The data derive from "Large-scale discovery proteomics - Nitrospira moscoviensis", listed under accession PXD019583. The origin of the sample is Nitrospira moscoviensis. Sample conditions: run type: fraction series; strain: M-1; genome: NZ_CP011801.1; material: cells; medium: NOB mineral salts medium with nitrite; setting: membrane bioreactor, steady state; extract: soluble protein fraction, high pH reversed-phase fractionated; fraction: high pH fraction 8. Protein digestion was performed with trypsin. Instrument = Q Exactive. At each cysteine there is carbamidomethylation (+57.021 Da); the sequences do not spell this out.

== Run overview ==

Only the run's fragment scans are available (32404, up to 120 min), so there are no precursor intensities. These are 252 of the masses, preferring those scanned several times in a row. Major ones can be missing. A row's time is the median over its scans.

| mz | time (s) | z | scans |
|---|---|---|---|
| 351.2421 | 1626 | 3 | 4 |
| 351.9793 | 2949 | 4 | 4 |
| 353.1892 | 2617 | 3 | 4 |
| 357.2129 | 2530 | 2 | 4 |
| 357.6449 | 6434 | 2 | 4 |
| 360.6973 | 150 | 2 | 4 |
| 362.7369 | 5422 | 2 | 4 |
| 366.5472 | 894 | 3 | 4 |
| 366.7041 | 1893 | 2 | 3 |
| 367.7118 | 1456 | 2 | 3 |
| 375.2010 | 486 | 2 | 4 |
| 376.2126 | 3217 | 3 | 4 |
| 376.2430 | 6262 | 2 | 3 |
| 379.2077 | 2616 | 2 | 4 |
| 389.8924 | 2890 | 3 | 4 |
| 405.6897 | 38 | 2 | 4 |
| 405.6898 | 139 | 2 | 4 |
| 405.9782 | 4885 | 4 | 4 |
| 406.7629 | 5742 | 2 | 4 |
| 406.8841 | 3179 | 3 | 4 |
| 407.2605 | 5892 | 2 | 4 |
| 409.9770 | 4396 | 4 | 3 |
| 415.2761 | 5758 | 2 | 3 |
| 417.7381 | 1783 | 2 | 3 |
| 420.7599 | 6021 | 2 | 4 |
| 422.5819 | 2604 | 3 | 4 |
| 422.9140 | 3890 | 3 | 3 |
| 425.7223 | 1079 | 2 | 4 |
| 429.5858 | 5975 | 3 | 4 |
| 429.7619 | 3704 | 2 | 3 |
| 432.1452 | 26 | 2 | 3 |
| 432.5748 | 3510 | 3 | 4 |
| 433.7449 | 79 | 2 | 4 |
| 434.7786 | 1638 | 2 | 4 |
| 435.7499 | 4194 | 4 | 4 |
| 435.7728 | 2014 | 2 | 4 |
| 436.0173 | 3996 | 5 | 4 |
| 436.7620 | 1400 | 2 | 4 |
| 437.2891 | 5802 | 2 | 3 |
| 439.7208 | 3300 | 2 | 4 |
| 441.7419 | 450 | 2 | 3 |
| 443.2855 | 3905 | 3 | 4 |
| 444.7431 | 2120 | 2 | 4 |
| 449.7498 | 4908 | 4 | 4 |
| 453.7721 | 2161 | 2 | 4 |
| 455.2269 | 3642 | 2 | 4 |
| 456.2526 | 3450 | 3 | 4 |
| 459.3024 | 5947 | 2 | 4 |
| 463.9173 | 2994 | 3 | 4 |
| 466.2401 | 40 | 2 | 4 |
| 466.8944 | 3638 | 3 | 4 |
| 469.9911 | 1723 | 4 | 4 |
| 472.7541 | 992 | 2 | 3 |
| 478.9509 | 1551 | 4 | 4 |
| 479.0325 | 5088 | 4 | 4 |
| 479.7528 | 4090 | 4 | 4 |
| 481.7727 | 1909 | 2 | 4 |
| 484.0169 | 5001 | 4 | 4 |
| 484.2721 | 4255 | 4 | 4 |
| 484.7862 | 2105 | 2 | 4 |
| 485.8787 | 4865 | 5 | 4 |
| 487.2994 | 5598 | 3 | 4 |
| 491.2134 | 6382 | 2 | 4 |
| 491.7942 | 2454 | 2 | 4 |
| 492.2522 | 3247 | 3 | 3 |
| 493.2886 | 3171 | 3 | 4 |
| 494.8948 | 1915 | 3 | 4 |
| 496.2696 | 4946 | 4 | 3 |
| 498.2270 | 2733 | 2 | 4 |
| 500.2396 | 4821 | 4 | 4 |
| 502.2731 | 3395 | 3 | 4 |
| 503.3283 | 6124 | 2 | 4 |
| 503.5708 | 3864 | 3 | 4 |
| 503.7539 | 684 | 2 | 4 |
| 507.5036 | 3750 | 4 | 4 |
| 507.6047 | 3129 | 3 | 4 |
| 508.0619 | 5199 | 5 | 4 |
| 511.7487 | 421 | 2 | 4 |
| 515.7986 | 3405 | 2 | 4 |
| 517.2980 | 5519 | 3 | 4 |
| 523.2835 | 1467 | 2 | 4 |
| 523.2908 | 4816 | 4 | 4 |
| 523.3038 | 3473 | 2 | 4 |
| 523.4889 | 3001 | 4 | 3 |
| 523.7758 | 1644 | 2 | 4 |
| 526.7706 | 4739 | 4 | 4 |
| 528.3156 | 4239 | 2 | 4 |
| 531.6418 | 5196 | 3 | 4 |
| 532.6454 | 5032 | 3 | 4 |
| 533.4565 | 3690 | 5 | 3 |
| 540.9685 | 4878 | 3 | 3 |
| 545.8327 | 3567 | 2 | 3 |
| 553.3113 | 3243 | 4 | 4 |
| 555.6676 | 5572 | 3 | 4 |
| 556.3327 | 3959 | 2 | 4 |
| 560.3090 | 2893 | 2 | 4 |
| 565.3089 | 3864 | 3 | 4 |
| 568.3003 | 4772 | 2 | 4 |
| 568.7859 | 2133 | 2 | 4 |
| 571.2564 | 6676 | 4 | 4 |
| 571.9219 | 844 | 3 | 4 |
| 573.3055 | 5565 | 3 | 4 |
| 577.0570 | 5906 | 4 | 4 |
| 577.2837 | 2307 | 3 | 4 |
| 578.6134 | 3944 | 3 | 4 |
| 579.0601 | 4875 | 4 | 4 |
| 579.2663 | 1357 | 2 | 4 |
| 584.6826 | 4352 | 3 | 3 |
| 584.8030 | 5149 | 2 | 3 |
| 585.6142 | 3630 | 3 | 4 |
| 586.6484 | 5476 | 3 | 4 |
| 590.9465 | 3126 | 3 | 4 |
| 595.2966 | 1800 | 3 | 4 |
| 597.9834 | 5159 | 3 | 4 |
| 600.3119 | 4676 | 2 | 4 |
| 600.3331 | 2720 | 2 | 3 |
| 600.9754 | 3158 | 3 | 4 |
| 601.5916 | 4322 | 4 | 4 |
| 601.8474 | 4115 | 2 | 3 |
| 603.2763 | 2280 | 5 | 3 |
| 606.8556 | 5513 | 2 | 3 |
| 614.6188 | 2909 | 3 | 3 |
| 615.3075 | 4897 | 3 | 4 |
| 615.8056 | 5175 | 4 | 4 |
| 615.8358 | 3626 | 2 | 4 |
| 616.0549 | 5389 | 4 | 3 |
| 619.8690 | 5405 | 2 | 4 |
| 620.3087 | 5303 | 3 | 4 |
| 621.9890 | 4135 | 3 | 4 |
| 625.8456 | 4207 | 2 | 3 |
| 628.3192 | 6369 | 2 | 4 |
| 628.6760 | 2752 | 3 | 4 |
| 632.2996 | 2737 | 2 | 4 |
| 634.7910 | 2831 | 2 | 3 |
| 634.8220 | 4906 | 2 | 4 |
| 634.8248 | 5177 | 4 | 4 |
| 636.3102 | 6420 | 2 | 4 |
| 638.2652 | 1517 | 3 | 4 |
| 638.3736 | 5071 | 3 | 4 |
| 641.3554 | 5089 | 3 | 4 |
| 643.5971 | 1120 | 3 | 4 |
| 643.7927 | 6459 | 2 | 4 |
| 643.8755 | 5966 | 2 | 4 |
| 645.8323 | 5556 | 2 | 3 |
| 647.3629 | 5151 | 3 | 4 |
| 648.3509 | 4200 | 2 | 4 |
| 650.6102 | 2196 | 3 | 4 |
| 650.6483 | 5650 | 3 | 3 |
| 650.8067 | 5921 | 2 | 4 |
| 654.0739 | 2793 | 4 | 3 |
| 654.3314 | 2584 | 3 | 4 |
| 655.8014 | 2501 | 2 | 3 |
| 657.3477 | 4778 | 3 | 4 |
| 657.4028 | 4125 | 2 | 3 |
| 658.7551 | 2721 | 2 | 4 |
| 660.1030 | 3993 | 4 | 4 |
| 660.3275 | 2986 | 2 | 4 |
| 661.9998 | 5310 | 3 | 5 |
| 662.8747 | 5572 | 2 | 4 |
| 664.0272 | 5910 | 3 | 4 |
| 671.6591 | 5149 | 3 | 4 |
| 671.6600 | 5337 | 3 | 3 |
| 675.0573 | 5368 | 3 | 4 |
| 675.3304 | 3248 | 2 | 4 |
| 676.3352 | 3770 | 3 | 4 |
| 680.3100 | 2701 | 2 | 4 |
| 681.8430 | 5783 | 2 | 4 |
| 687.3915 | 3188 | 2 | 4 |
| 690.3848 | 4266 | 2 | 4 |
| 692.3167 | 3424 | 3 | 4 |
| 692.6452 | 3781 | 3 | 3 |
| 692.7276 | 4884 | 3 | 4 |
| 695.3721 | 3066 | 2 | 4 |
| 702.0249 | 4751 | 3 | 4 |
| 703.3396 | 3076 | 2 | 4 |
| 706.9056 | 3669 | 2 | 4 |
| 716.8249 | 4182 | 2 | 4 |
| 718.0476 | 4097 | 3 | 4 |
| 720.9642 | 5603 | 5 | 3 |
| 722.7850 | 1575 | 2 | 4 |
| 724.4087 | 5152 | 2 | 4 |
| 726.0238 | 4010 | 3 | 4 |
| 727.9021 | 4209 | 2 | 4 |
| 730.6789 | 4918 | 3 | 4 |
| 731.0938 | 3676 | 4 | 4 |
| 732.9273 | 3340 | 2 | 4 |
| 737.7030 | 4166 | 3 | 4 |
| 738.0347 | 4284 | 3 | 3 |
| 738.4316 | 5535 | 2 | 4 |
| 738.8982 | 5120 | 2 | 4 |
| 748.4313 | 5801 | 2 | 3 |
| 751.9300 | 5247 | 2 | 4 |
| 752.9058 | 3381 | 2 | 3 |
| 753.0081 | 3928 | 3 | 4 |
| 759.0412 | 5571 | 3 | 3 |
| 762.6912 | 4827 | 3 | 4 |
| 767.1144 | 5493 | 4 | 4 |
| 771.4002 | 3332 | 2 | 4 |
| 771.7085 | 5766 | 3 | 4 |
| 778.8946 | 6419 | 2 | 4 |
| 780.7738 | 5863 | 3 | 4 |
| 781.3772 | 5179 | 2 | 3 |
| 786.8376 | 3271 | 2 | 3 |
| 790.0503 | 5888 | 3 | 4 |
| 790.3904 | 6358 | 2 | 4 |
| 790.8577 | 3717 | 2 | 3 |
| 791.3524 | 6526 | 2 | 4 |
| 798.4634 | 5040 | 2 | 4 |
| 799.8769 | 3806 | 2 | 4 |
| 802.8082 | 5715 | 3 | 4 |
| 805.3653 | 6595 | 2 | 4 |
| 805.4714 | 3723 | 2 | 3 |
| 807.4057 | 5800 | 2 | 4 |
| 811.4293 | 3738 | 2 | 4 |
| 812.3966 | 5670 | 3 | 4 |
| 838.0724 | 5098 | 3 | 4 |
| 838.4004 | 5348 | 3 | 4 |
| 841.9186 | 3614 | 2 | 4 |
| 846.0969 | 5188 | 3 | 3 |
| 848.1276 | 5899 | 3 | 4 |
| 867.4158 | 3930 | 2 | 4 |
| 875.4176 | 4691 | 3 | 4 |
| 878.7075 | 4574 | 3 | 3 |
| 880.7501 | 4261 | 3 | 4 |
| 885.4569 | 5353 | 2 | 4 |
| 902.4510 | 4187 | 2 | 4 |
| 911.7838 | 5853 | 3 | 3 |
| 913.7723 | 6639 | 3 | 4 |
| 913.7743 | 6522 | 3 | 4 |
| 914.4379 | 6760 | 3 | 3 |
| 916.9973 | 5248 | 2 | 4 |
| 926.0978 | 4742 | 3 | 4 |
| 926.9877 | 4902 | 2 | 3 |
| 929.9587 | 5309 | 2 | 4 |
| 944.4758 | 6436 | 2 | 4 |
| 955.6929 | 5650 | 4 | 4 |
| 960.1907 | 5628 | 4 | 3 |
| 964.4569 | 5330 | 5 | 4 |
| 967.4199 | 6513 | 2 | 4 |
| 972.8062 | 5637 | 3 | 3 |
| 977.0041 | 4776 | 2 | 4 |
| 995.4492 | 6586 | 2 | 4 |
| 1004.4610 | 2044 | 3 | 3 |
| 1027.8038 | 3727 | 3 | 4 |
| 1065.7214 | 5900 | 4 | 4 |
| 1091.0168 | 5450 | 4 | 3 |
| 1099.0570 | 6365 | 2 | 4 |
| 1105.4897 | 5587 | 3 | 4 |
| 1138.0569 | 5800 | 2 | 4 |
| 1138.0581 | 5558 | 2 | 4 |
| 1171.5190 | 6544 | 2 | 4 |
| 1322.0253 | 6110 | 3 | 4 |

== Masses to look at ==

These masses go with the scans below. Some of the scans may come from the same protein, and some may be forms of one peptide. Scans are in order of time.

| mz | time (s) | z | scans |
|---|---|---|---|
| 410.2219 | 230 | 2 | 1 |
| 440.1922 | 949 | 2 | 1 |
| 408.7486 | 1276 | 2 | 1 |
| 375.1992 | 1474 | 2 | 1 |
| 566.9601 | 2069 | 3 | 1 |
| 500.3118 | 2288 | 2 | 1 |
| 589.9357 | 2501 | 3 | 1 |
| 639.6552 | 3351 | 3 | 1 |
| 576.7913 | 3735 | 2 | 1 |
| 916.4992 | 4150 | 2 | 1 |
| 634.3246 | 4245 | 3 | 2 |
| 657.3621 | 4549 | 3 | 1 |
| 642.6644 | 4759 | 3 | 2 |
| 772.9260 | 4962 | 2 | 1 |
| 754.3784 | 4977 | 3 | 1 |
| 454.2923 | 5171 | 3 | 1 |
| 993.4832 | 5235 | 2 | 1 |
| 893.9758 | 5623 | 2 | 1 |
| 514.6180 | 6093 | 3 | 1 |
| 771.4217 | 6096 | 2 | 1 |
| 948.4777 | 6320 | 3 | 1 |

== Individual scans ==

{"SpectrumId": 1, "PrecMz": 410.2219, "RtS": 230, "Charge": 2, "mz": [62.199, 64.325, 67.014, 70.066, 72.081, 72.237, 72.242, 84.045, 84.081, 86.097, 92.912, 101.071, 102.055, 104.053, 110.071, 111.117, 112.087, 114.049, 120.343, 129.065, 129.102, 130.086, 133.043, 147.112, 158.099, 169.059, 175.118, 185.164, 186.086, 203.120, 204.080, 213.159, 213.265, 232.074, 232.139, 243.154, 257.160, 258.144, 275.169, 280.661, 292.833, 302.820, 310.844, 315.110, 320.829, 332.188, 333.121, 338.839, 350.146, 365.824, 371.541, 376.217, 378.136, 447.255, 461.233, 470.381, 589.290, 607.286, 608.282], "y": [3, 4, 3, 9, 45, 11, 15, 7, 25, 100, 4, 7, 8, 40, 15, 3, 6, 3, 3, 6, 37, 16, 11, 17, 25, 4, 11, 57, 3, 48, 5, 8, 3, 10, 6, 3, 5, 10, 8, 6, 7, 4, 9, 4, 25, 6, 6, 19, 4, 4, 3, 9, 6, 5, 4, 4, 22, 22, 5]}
Peptide: LVCATQK
Probability correct: 0.99
Competing matches: n/a
Annotated peaks: [(147.112, "y1"), (275.169, "y2"), (376.217, "y3"), (447.255, "y4"), (607.286, "y5"), (213.159, "b2"), (129.102, "y1-H2O"), (130.086, "y1-NH3"), (257.160, "y2-H2O"), (258.144, "y2-NH3"), (185.164, "a2"), (315.110, "internal CAT-H2O"), (333.121, "internal CAT"), (72.081, "imm V"), (84.045, "imm Q-NH3"), (84.081, "imm K-NH3"), (86.097, "imm L/I"), (101.071, "imm Q"), (133.043, "imm C(cam)")]

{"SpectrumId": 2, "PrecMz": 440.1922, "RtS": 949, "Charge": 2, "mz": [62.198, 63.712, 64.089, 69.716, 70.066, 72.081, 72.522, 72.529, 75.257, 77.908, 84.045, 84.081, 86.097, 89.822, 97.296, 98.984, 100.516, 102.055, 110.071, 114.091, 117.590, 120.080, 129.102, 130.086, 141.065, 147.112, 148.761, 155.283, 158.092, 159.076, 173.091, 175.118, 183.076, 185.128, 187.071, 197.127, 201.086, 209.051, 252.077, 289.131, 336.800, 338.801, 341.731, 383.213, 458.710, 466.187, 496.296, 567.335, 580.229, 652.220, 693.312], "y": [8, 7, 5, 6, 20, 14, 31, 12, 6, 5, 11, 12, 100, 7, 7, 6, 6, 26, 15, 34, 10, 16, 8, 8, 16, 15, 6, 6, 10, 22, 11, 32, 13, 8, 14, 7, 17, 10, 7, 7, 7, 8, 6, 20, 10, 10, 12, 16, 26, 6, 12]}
Peptide: GELNCMR
Probability correct: 0.98
Competing matches: n/a
Annotated peaks: [(175.118, "y1"), (466.187, "y3"), (580.229, "y4"), (693.312, "y5"), (187.071, "b2"), (158.092, "y1-NH3"), (289.131, "y2-NH3"), (159.076, "a2"), (84.045, "imm E-H2O"), (86.097, "imm L/I"), (102.055, "imm E")]

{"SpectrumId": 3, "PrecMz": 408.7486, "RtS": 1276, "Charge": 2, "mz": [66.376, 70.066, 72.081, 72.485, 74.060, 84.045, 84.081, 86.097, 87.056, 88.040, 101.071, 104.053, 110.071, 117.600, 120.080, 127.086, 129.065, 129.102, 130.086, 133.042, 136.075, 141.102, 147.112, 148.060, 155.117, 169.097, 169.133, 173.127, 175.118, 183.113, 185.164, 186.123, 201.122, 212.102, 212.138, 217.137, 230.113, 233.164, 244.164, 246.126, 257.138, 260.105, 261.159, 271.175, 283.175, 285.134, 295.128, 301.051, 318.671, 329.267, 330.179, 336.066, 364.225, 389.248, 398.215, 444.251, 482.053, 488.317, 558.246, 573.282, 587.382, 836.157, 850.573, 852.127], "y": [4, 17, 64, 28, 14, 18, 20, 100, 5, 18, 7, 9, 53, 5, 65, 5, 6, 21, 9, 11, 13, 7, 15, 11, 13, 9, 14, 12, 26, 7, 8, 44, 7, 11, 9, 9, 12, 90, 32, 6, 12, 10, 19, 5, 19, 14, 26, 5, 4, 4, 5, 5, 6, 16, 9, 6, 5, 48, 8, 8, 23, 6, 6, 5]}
Peptide: AGTVVTLR
Probability correct: 0.99
Competing matches: n/a
Annotated peaks: [(175.118, "y1"), (389.248, "y3"), (488.317, "y4"), (587.382, "y5"), (129.065, "b2"), (230.113, "b3"), (271.175, "y2-NH3"), (364.225, "y7-H2O^2"), (212.102, "b3-H2O"), (101.071, "a2"), (72.081, "imm V"), (74.060, "imm T"), (86.097, "imm L/I")]

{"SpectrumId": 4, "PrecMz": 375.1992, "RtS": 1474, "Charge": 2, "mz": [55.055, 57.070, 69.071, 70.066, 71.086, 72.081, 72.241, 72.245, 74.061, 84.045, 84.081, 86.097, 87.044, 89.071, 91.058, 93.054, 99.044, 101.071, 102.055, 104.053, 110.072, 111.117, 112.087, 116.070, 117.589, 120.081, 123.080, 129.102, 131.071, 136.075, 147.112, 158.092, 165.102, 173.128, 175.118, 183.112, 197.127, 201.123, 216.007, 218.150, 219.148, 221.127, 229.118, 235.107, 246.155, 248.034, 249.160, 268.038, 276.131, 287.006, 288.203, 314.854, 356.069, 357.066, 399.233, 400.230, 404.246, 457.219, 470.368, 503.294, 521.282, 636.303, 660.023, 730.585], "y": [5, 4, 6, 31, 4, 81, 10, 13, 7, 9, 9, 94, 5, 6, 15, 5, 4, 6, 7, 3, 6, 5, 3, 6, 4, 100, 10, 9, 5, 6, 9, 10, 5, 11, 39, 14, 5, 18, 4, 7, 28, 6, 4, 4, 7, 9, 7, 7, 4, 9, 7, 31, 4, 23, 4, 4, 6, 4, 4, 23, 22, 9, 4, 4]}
Peptide: unassigned

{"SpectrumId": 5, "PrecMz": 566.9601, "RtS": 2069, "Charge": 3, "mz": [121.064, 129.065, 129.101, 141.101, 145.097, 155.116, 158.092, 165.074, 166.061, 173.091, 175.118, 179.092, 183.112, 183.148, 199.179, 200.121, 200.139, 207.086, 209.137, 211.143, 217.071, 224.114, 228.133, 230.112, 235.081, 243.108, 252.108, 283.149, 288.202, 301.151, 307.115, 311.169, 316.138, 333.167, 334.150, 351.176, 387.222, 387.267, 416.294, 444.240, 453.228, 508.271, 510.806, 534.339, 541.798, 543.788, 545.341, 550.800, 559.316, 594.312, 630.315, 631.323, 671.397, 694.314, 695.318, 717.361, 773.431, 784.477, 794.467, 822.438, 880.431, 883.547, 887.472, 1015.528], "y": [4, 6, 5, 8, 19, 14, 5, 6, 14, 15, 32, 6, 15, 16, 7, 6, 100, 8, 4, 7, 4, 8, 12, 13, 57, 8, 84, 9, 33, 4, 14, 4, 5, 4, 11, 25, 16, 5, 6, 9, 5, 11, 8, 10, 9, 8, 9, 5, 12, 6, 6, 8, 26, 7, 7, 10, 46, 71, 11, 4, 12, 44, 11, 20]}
Peptide: not identified
Several fragments fit a peptide of similar m/z: NHVIHFLVR, charge 2, m/z 567.83; its peaks: y1 175.118, b2 252.108, b3 351.176, y4 534.339, y5 671.397, y6 784.477, y7 883.547

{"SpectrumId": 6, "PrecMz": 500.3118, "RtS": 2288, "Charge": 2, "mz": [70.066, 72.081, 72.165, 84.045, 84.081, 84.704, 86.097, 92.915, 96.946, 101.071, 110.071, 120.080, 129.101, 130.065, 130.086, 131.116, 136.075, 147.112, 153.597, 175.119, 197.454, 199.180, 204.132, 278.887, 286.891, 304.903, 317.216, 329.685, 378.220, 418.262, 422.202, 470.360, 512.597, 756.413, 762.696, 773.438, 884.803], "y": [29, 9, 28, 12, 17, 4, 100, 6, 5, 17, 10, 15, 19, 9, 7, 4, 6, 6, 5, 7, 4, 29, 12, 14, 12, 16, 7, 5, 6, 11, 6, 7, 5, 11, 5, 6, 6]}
Peptide: LLQQVTLGK
Probability correct: 0.99
Competing matches: n/a
Annotated peaks: [(147.112, "y1"), (204.132, "y2"), (317.216, "y3"), (418.262, "y4"), (773.438, "y7"), (129.101, "y1-H2O"), (130.086, "y1-NH3"), (756.413, "y7-NH3"), (378.220, "y7-H2O^2"), (199.180, "a2"), (72.081, "imm V"), (84.045, "imm Q-NH3"), (84.081, "imm K-NH3"), (86.097, "imm L/I"), (101.071, "imm Q")]

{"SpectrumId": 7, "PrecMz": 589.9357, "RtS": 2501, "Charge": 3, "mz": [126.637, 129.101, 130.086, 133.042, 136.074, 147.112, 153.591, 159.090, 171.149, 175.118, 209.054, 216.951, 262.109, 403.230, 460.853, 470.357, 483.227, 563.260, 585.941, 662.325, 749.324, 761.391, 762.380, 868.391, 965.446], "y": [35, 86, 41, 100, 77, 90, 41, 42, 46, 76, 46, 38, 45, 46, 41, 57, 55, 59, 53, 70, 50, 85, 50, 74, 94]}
Peptide: CKGCELCVVVCNAAK
Probability correct: 0.90
Competing matches: n/a
Annotated peaks: [(147.112, "y1"), (403.230, "y4"), (563.260, "y5"), (662.325, "y6"), (761.391, "y7"), (129.101, "y1-H2O"), (130.086, "y1-NH3"), (133.042, "a1")]

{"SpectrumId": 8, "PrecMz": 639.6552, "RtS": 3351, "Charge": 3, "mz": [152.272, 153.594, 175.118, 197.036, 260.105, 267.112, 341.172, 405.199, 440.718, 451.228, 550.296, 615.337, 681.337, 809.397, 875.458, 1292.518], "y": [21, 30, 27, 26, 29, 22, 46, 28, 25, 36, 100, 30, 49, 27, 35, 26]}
Peptide: HEAIVMQAVSATGQLM[Oxidation]SK
Probability correct: 0.90
Competing matches: n/a
Annotated peaks: [(267.112, "b2"), (451.228, "b4"), (550.296, "b5"), (681.337, "b6"), (341.172, "b6^2"), (809.397, "b7"), (405.199, "b7^2"), (440.718, "b8^2"), (260.105, "internal MQ")]

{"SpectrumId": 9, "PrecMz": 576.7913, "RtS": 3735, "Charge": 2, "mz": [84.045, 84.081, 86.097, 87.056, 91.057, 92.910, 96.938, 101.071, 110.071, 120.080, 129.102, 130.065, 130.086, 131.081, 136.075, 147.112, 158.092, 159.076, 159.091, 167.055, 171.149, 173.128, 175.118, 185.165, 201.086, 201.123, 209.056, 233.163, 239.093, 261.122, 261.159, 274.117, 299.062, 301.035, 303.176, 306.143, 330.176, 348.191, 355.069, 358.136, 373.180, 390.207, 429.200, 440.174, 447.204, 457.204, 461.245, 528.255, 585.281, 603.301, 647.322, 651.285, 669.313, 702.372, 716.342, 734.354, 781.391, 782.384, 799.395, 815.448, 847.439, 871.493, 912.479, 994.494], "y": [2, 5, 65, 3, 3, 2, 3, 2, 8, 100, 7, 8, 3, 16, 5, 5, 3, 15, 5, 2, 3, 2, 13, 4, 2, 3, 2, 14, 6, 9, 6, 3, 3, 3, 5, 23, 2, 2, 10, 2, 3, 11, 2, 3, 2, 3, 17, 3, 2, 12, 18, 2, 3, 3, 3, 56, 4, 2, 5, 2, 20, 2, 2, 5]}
Peptide: SAFLSWASGAR
Probability correct: 0.99
Competing matches: n/a
Annotated peaks: [(175.118, "y1"), (303.176, "y3"), (390.207, "y4"), (461.245, "y5"), (647.322, "y6"), (734.354, "y7"), (847.439, "y8"), (159.076, "b2"), (306.143, "b3"), (158.092, "y1-NH3"), (373.180, "y4-NH3"), (716.342, "y7-H2O"), (131.081, "a2"), (173.128, "internal LS-CO"), (201.123, "internal LS"), (233.163, "internal FL-CO"), (261.159, "internal FL"), (274.117, "internal SW"), (330.176, "internal FLS-H2O"), (348.191, "internal FLS"), (86.097, "imm L/I"), (120.080, "imm F"), (159.091, "imm W")]

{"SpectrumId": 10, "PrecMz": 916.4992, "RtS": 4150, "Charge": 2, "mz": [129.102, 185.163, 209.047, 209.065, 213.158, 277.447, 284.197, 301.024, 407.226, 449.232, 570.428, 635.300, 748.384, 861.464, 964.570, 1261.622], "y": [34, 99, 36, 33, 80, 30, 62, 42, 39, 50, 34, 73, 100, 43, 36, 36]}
Peptide: LVAATDSTVLILGESGTGK
Probability correct: 0.90
Competing matches: n/a
Annotated peaks: [(449.232, "y5"), (635.300, "y7"), (748.384, "y8"), (861.464, "y9"), (213.158, "b2"), (284.197, "b3"), (129.102, "y1-H2O"), (185.163, "a2")]

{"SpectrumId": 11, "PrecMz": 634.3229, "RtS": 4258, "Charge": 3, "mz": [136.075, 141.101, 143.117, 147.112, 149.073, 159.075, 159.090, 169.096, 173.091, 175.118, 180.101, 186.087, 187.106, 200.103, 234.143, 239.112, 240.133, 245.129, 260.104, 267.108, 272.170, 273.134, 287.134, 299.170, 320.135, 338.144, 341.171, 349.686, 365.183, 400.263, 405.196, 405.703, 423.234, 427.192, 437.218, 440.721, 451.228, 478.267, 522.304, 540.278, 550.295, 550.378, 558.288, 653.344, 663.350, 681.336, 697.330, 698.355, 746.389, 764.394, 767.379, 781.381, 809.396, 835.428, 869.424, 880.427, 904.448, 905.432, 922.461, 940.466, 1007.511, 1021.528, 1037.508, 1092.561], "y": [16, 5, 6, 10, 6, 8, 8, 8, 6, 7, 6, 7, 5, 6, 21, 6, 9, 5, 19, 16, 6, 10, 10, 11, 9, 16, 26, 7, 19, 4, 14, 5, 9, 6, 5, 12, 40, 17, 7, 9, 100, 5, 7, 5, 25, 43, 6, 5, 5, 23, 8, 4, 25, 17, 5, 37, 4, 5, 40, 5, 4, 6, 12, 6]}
Relative to scan 8, this peptide measures about 16.00 Da lighter. Recurring here: that scan's b2, b4, b5, b6, b6^2, b7, b7^2 and b8^2.
Peptide: HEAIVMQAVSATGQLMSK
Probability correct: 0.99
Competing matches: n/a
Annotated peaks: [(147.112, "y1"), (234.143, "y2"), (365.183, "y3"), (478.267, "y4"), (663.350, "y6"), (764.394, "y7"), (835.428, "y8"), (922.461, "y9"), (1021.528, "y10"), (1092.561, "y11"), (267.108, "b2"), (338.144, "b3"), (451.228, "b4"), (550.295, "b5"), (681.336, "b6"), (341.171, "b6^2"), (809.396, "b7"), (405.196, "b7^2"), (880.427, "b8"), (440.721, "b8^2"), (746.389, "y7-H2O"), (904.448, "y9-H2O"), (905.432, "y9-NH3"), (320.135, "b3-H2O"), (869.424, "b17-NH3^2"), (239.112, "a2"), (423.234, "a4"), (522.304, "a5"), (653.344, "a6"), (159.075, "internal SA"), (169.096, "internal VS-H2O"), (173.091, "internal AT"), (186.087, "internal GQ"), (187.106, "internal VS"), (200.103, "internal QA"), (245.129, "internal LM"), (260.104, "internal MQ"), (287.134, "internal TGQ"), (299.170, "internal QAV")]

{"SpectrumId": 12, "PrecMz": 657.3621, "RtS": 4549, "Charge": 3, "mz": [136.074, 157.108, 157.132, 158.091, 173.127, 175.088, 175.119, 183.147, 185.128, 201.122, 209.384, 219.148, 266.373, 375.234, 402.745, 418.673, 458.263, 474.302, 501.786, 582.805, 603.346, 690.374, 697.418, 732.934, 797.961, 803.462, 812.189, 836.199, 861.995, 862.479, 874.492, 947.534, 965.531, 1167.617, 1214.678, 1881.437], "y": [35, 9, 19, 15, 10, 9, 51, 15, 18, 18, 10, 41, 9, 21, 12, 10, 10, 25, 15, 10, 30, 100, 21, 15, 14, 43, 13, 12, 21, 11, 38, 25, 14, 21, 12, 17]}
Peptide: IGVLHSLSGTMAISEVSLR
Probability correct: 0.90
Competing matches: n/a
Annotated peaks: [(175.119, "y1"), (375.234, "y3"), (474.302, "y4"), (603.346, "y5"), (690.374, "y6"), (803.462, "y7"), (874.492, "y8"), (965.531, "b10"), (1167.617, "b12"), (157.108, "y1-H2O"), (158.091, "y1-NH3"), (947.534, "b10-H2O"), (157.132, "internal AI-CO"), (173.127, "internal SL-CO"), (185.128, "internal AI"), (201.122, "internal SL")]

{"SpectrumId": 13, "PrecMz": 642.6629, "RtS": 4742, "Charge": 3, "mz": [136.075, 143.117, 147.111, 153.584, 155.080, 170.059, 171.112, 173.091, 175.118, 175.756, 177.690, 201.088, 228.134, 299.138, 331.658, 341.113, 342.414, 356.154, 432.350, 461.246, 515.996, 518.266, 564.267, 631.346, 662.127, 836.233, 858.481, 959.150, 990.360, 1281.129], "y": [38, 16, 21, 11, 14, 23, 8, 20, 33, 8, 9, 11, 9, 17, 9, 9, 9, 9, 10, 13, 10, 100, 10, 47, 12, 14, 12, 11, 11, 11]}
Peptide: EALEDKFSFGGILGANTR at M+1
Probability correct: 0.90
Competing matches: n/a
Annotated peaks: [(175.118, "y1"), (461.246, "y4"), (518.266, "y5"), (631.346, "y6"), (858.481, "y9"), (201.088, "b2"), (173.091, "a2"), (143.117, "internal GI-CO"), (171.112, "internal GI"), (228.134, "internal GGI")]

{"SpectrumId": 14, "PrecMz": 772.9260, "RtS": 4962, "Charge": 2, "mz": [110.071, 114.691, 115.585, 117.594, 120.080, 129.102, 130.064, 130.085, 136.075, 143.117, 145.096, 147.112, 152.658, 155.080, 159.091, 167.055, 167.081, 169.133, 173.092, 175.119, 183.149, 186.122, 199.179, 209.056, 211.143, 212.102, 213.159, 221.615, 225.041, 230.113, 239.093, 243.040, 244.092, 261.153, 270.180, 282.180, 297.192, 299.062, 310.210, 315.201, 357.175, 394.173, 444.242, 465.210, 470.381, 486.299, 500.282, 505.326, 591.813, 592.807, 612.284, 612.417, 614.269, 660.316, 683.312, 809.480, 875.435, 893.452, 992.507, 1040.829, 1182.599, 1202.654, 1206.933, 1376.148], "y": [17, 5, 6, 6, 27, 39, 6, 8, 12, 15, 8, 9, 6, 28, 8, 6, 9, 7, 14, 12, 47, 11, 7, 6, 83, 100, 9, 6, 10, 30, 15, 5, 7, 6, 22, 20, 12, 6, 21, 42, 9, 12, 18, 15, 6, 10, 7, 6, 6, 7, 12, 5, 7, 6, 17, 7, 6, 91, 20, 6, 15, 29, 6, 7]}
Peptide: ATGLPIVPLAFACSK
Probability correct: 0.99
Competing matches: n/a
Annotated peaks: [(147.112, "y1"), (394.173, "y3"), (465.210, "y4"), (612.284, "y5"), (683.312, "y6"), (893.452, "y8"), (992.507, "y9"), (1202.654, "y11"), (173.092, "b2"), (230.113, "b3"), (129.102, "y1-H2O"), (130.085, "y1-NH3"), (875.435, "y8-H2O"), (155.080, "b2-H2O"), (212.102, "b3-H2O"), (145.096, "a2"), (183.149, "internal LP-CO"), (211.143, "internal LP"), (213.159, "internal IV"), (282.180, "internal PLA"), (310.210, "internal PIV"), (500.282, "internal PLAFA"), (660.316, "internal PLAFAC"), (120.080, "imm F")]

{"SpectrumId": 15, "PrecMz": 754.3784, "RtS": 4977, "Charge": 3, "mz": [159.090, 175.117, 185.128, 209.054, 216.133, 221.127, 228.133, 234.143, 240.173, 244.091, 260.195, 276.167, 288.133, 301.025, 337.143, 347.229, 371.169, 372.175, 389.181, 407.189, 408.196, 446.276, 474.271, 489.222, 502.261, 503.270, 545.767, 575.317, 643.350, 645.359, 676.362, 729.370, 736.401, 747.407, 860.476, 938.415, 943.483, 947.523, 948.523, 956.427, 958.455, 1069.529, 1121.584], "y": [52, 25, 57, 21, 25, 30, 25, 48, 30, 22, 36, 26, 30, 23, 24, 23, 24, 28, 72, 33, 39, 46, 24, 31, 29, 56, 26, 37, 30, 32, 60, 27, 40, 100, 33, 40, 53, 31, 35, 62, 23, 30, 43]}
Peptide: FKTFGCGSAIASSSLATEWLK
Probability correct: 0.99
Competing matches: n/a
Annotated peaks: [(260.195, "y2"), (446.276, "y3"), (575.317, "y4"), (676.362, "y5"), (747.407, "y6"), (860.476, "y7"), (947.523, "y8"), (474.271, "y8^2"), (1121.584, "y10"), (276.167, "b2"), (371.169, "b6^2"), (956.427, "b9"), (1069.529, "b10"), (938.415, "b9-H2O"), (185.128, "internal AI"), (159.090, "imm W"), (948.523, "y8 isotope")]

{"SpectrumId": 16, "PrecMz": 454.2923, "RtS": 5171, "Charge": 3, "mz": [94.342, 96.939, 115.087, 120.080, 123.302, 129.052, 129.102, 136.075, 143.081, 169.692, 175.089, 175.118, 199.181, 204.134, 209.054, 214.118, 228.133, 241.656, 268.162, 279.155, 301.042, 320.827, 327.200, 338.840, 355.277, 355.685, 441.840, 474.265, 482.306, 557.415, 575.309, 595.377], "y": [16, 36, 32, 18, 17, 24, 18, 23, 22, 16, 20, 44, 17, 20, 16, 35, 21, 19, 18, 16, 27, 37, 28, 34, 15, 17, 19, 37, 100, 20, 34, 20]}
Peptide: LNVVQIVIPPLR
Probability correct: 0.90
Competing matches: n/a
Annotated peaks: [(175.118, "y1"), (482.306, "y4"), (241.656, "y4^2"), (228.133, "b2"), (327.200, "b3")]

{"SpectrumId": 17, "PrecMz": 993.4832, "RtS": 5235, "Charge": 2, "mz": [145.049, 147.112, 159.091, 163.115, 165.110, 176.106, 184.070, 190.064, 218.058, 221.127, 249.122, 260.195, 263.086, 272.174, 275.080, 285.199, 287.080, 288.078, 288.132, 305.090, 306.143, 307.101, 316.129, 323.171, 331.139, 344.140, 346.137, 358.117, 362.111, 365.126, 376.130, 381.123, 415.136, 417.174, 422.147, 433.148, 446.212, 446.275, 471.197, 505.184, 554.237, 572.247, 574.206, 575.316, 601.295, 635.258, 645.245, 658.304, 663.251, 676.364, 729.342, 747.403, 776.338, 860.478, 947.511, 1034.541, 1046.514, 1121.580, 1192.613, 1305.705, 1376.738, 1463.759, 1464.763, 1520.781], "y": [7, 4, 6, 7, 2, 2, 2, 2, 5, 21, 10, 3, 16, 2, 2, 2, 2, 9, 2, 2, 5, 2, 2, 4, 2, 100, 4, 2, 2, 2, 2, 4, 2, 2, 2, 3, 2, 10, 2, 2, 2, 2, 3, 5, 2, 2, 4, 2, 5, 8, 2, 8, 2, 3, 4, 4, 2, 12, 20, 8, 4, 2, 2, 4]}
Relative to scan 15, this peptide measures about 275.16 Da lighter. The peaks in common include scan 15's y2, y3, y4, y5, y6, y7, y8 and y10.
Peptide: TFGCGSAIASSSLATEWLK
Probability correct: 0.99
Competing matches: n/a
Annotated peaks: [(147.112, "y1"), (260.195, "y2"), (446.275, "y3"), (575.316, "y4"), (676.364, "y5"), (747.403, "y6"), (860.478, "y7"), (947.511, "y8"), (1034.541, "y9"), (1121.580, "y10"), (1192.613, "y11"), (1305.705, "y12"), (1376.738, "y13"), (1463.759, "y14"), (1520.781, "y15"), (249.122, "b2"), (306.143, "b3"), (288.132, "b3-H2O"), (505.184, "b5-H2O"), (663.251, "b7-H2O"), (776.338, "b8-H2O"), (221.127, "a2"), (190.064, "internal GC-CO"), (218.058, "internal GC"), (275.080, "internal GCG"), (287.080, "internal CGS-H2O"), (305.090, "internal CGS"), (316.129, "internal EW"), (362.111, "internal GCGS"), (365.126, "internal FGC"), (376.130, "internal CGSA"), (417.174, "internal TEW"), (422.147, "internal FGCG"), (159.091, "imm W"), (1464.763, "y14 isotope")]

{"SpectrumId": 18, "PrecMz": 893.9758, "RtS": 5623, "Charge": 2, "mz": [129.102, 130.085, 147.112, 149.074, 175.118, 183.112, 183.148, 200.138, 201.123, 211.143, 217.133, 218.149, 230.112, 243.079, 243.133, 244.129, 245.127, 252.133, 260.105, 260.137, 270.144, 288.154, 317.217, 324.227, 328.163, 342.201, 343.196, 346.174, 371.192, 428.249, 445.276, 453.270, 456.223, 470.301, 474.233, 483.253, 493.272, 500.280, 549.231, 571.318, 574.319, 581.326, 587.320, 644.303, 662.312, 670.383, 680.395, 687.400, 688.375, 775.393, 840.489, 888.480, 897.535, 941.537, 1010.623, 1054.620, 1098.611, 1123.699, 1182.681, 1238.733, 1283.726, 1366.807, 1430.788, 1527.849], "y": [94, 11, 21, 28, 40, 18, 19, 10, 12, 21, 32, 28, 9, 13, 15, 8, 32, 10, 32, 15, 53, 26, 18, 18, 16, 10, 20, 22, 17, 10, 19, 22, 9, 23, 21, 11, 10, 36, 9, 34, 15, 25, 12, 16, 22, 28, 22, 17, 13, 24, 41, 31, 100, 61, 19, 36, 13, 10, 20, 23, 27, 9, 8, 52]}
Peptide: MQPFTQLTGLVAPLDR
Probability correct: 0.99
Competing matches: n/a
Annotated peaks: [(175.118, "y1"), (500.280, "y4"), (571.318, "y5"), (670.383, "y6"), (840.489, "y8"), (941.537, "y9"), (1054.620, "y10"), (1182.681, "y11"), (1283.726, "y12"), (1430.788, "y13"), (1527.849, "y14"), (260.105, "b2"), (483.253, "y4-NH3"), (243.079, "b2-NH3"), (328.163, "internal PFT-H2O"), (343.196, "internal TQL"), (346.174, "internal PFT"), (474.233, "internal QPFT")]
Likely co-fragmented peptide: ISSMKDLLPILEQVAK, charge 2, m/z 893.01; its peaks: y1 147.112, b2 201.123, y2 218.149, b3 288.154, y3 317.217, y4 445.276, y5 574.319, b6 662.312, y6 687.400, b7 775.393, b8 888.480, y8 897.535, y9 1010.623, b10 1098.611, y10 1123.699, y11 1238.733

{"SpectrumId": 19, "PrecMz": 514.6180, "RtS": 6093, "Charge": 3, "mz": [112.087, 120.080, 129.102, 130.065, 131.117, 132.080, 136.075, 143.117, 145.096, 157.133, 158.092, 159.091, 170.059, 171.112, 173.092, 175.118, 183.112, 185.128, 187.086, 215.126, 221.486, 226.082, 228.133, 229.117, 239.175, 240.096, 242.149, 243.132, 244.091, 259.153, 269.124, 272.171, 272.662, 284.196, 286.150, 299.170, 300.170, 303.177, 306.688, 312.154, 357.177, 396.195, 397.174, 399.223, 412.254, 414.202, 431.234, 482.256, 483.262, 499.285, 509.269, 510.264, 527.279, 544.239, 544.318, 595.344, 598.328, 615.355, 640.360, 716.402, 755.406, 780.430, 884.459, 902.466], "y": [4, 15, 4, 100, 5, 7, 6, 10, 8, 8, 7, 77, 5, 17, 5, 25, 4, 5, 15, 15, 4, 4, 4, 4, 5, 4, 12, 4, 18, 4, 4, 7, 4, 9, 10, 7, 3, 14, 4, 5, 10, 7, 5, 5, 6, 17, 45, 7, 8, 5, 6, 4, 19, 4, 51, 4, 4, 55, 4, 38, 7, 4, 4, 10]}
Peptide: LGLQDIWTAIQQR
Probability correct: 0.99
Competing matches: n/a
Annotated peaks: [(175.118, "y1"), (303.177, "y2"), (431.234, "y3"), (544.318, "y4"), (272.662, "y4^2"), (615.355, "y5"), (716.402, "y6"), (171.112, "b2"), (284.196, "b3"), (412.254, "b4"), (527.279, "b5"), (640.360, "b6"), (158.092, "y1-NH3"), (286.150, "y2-NH3"), (598.328, "y5-NH3"), (499.285, "y8-H2O^2"), (509.269, "b5-H2O"), (143.117, "a2"), (145.096, "internal TA-CO"), (157.133, "internal AI-CO"), (173.092, "internal TA"), (185.128, "internal AI"), (229.117, "internal DI"), (242.149, "internal LQ"), (244.091, "internal QD"), (299.170, "internal GLQ"), (300.170, "internal IW"), (357.177, "internal LQD"), (112.087, "imm R-NH3"), (159.091, "imm W")]

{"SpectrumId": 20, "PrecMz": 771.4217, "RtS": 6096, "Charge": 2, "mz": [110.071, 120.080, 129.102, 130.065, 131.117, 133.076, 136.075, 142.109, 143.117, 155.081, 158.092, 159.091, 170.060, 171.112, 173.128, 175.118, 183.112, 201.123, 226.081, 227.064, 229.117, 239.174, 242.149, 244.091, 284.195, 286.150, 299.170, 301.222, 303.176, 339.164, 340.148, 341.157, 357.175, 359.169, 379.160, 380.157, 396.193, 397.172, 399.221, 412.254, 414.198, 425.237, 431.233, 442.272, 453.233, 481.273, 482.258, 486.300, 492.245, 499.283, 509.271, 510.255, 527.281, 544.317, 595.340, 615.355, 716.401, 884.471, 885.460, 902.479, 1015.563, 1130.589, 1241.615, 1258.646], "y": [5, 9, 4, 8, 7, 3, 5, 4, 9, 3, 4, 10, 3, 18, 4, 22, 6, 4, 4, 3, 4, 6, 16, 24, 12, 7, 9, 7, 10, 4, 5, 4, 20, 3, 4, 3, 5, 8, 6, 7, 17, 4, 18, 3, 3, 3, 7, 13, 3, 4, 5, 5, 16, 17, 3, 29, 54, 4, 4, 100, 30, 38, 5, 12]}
Same neutral mass as scan 19, in a different charge state and at about the same time. Recurring here: that scan's b4, b5, y1, y2, y3, y4, y5 and y6.
Peptide: LGLQDIWTAIQQR
Probability correct: 0.99
Competing matches: n/a
Annotated peaks: [(175.118, "y1"), (303.176, "y2"), (431.233, "y3"), (544.317, "y4"), (615.355, "y5"), (716.401, "y6"), (902.479, "y7"), (1015.563, "y8"), (1130.589, "y9"), (1258.646, "y10"), (171.112, "b2"), (284.195, "b3"), (412.254, "b4"), (527.281, "b5"), (158.092, "y1-NH3"), (286.150, "y2-NH3"), (884.471, "y7-H2O"), (885.460, "y7-NH3"), (499.283, "y8-H2O^2"), (1241.615, "y10-NH3"), (509.271, "b5-H2O"), (510.255, "b5-NH3"), (143.117, "a2"), (201.123, "internal DI-CO"), (229.117, "internal DI"), (242.149, "internal LQ"), (244.091, "internal QD"), (299.170, "internal GLQ"), (341.157, "internal WTA-H2O"), (357.175, "internal LQD"), (359.169, "internal WTA"), (414.198, "internal GLQD"), (159.091, "imm W")]

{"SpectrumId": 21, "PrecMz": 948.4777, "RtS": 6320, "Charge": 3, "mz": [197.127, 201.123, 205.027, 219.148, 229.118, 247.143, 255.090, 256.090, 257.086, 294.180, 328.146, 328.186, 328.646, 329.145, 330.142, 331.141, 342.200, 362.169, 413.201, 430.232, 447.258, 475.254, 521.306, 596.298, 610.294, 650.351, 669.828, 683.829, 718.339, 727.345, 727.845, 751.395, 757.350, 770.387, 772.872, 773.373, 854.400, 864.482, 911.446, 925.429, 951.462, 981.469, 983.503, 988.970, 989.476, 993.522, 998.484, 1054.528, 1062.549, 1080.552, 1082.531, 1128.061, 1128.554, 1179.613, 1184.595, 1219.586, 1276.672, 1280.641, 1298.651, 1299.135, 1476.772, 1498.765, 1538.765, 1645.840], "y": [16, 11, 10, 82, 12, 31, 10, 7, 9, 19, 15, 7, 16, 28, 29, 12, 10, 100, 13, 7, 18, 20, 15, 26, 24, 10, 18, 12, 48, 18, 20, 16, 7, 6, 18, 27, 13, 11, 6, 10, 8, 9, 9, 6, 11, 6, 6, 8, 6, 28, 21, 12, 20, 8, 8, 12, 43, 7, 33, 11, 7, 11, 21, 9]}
Peptide: no reliable match

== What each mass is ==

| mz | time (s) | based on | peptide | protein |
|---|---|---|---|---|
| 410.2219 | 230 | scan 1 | LVCATQK | Sigma-54 dependent transcriptional regulator (A0A0K2GHD4) |
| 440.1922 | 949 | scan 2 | GELNCMR | lipopolysaccharide heptosyltransferase II (A0A0K2GG35) |
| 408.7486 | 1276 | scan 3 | AGTVVTLR | Sigma-54 dependent transcriptional regulator (A0A0K2GHD4) |
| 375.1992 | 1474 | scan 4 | unassigned | - |
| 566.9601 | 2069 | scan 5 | unassigned | - |
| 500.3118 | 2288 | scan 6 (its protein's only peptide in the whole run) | LLQQVTLGK | Uncharacterized protein (A0A0K2GCW5) (rests on one peptide) |
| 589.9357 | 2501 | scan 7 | CKGCELCVVVCNAAK | porE |
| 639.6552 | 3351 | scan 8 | HEAIVMQAVSATGQLM[Oxidation]SK | porE |
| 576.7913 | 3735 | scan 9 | SAFLSWASGAR | lipopolysaccharide heptosyltransferase II (A0A0K2GG35) |
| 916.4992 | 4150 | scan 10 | LVAATDSTVLILGESGTGK | Sigma-54 dependent transcriptional regulator (A0A0K2GHD4) |
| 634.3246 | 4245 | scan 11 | HEAIVMQAVSATGQLMSK | porE |
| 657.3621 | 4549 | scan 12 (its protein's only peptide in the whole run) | IGVLHSLSGTMAISEVSLR | Putative urea ABC transporter, urea binding protein UrtA (A0A0K2G9Y4) (rests on one peptide) |
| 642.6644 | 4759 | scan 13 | EALEDKFSFGGILGANTR at M+1 | Sigma-54 dependent transcriptional regulator (A0A0K2GHD4) |
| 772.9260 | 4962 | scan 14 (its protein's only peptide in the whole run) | ATGLPIVPLAFACSK | DUF374 domain-containing protein (A0A0K2GG50) (rests on one peptide) |
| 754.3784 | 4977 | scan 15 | FKTFGCGSAIASSSLATEWLK | iscU |
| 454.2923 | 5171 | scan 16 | LNVVQIVIPPLR | Sigma-54 dependent transcriptional regulator (A0A0K2GHD4) |
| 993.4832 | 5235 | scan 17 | TFGCGSAIASSSLATEWLK | iscU |
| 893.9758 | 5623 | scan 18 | MQPFTQLTGLVAPLDR | leuD |
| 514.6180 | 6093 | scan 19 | LGLQDIWTAIQQR | Nucleotidyltransferase (A0A0K2GDI5) |
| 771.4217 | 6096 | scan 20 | LGLQDIWTAIQQR | Nucleotidyltransferase (A0A0K2GDI5) |
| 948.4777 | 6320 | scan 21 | unassigned | - |

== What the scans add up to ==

- Scans 1, 3, 10, 13 and 16: 5 peptides of Sigma-54 dependent transcriptional regulator (NITMOv2_3630, A0A0K2GHD4). These scans cover residues 118-125, 133-150, 160-178, 280-286 and 305-316 of its 482 residues.
- Scans 2 and 9: 2 peptides of lipopolysaccharide heptosyltransferase II (NITMOv2_3518, A0A0K2GG35). These scans cover residues 92-102 and 312-318 of its 345 residues.
- Scans 7, 8 and 11: 2 peptides of Pyruvate:ferredoxin oxidoreductase epsilon subunit (porE, A0A0K2G8E5). These scans cover residues 47-79 of its 92 residues.
- Scans 15 and 17: 2 peptides of Iron-sulfur cluster assembly scaffold protein IscU (iscU, A0A0K2GID4). These scans cover residues 57-77 of its 136 residues.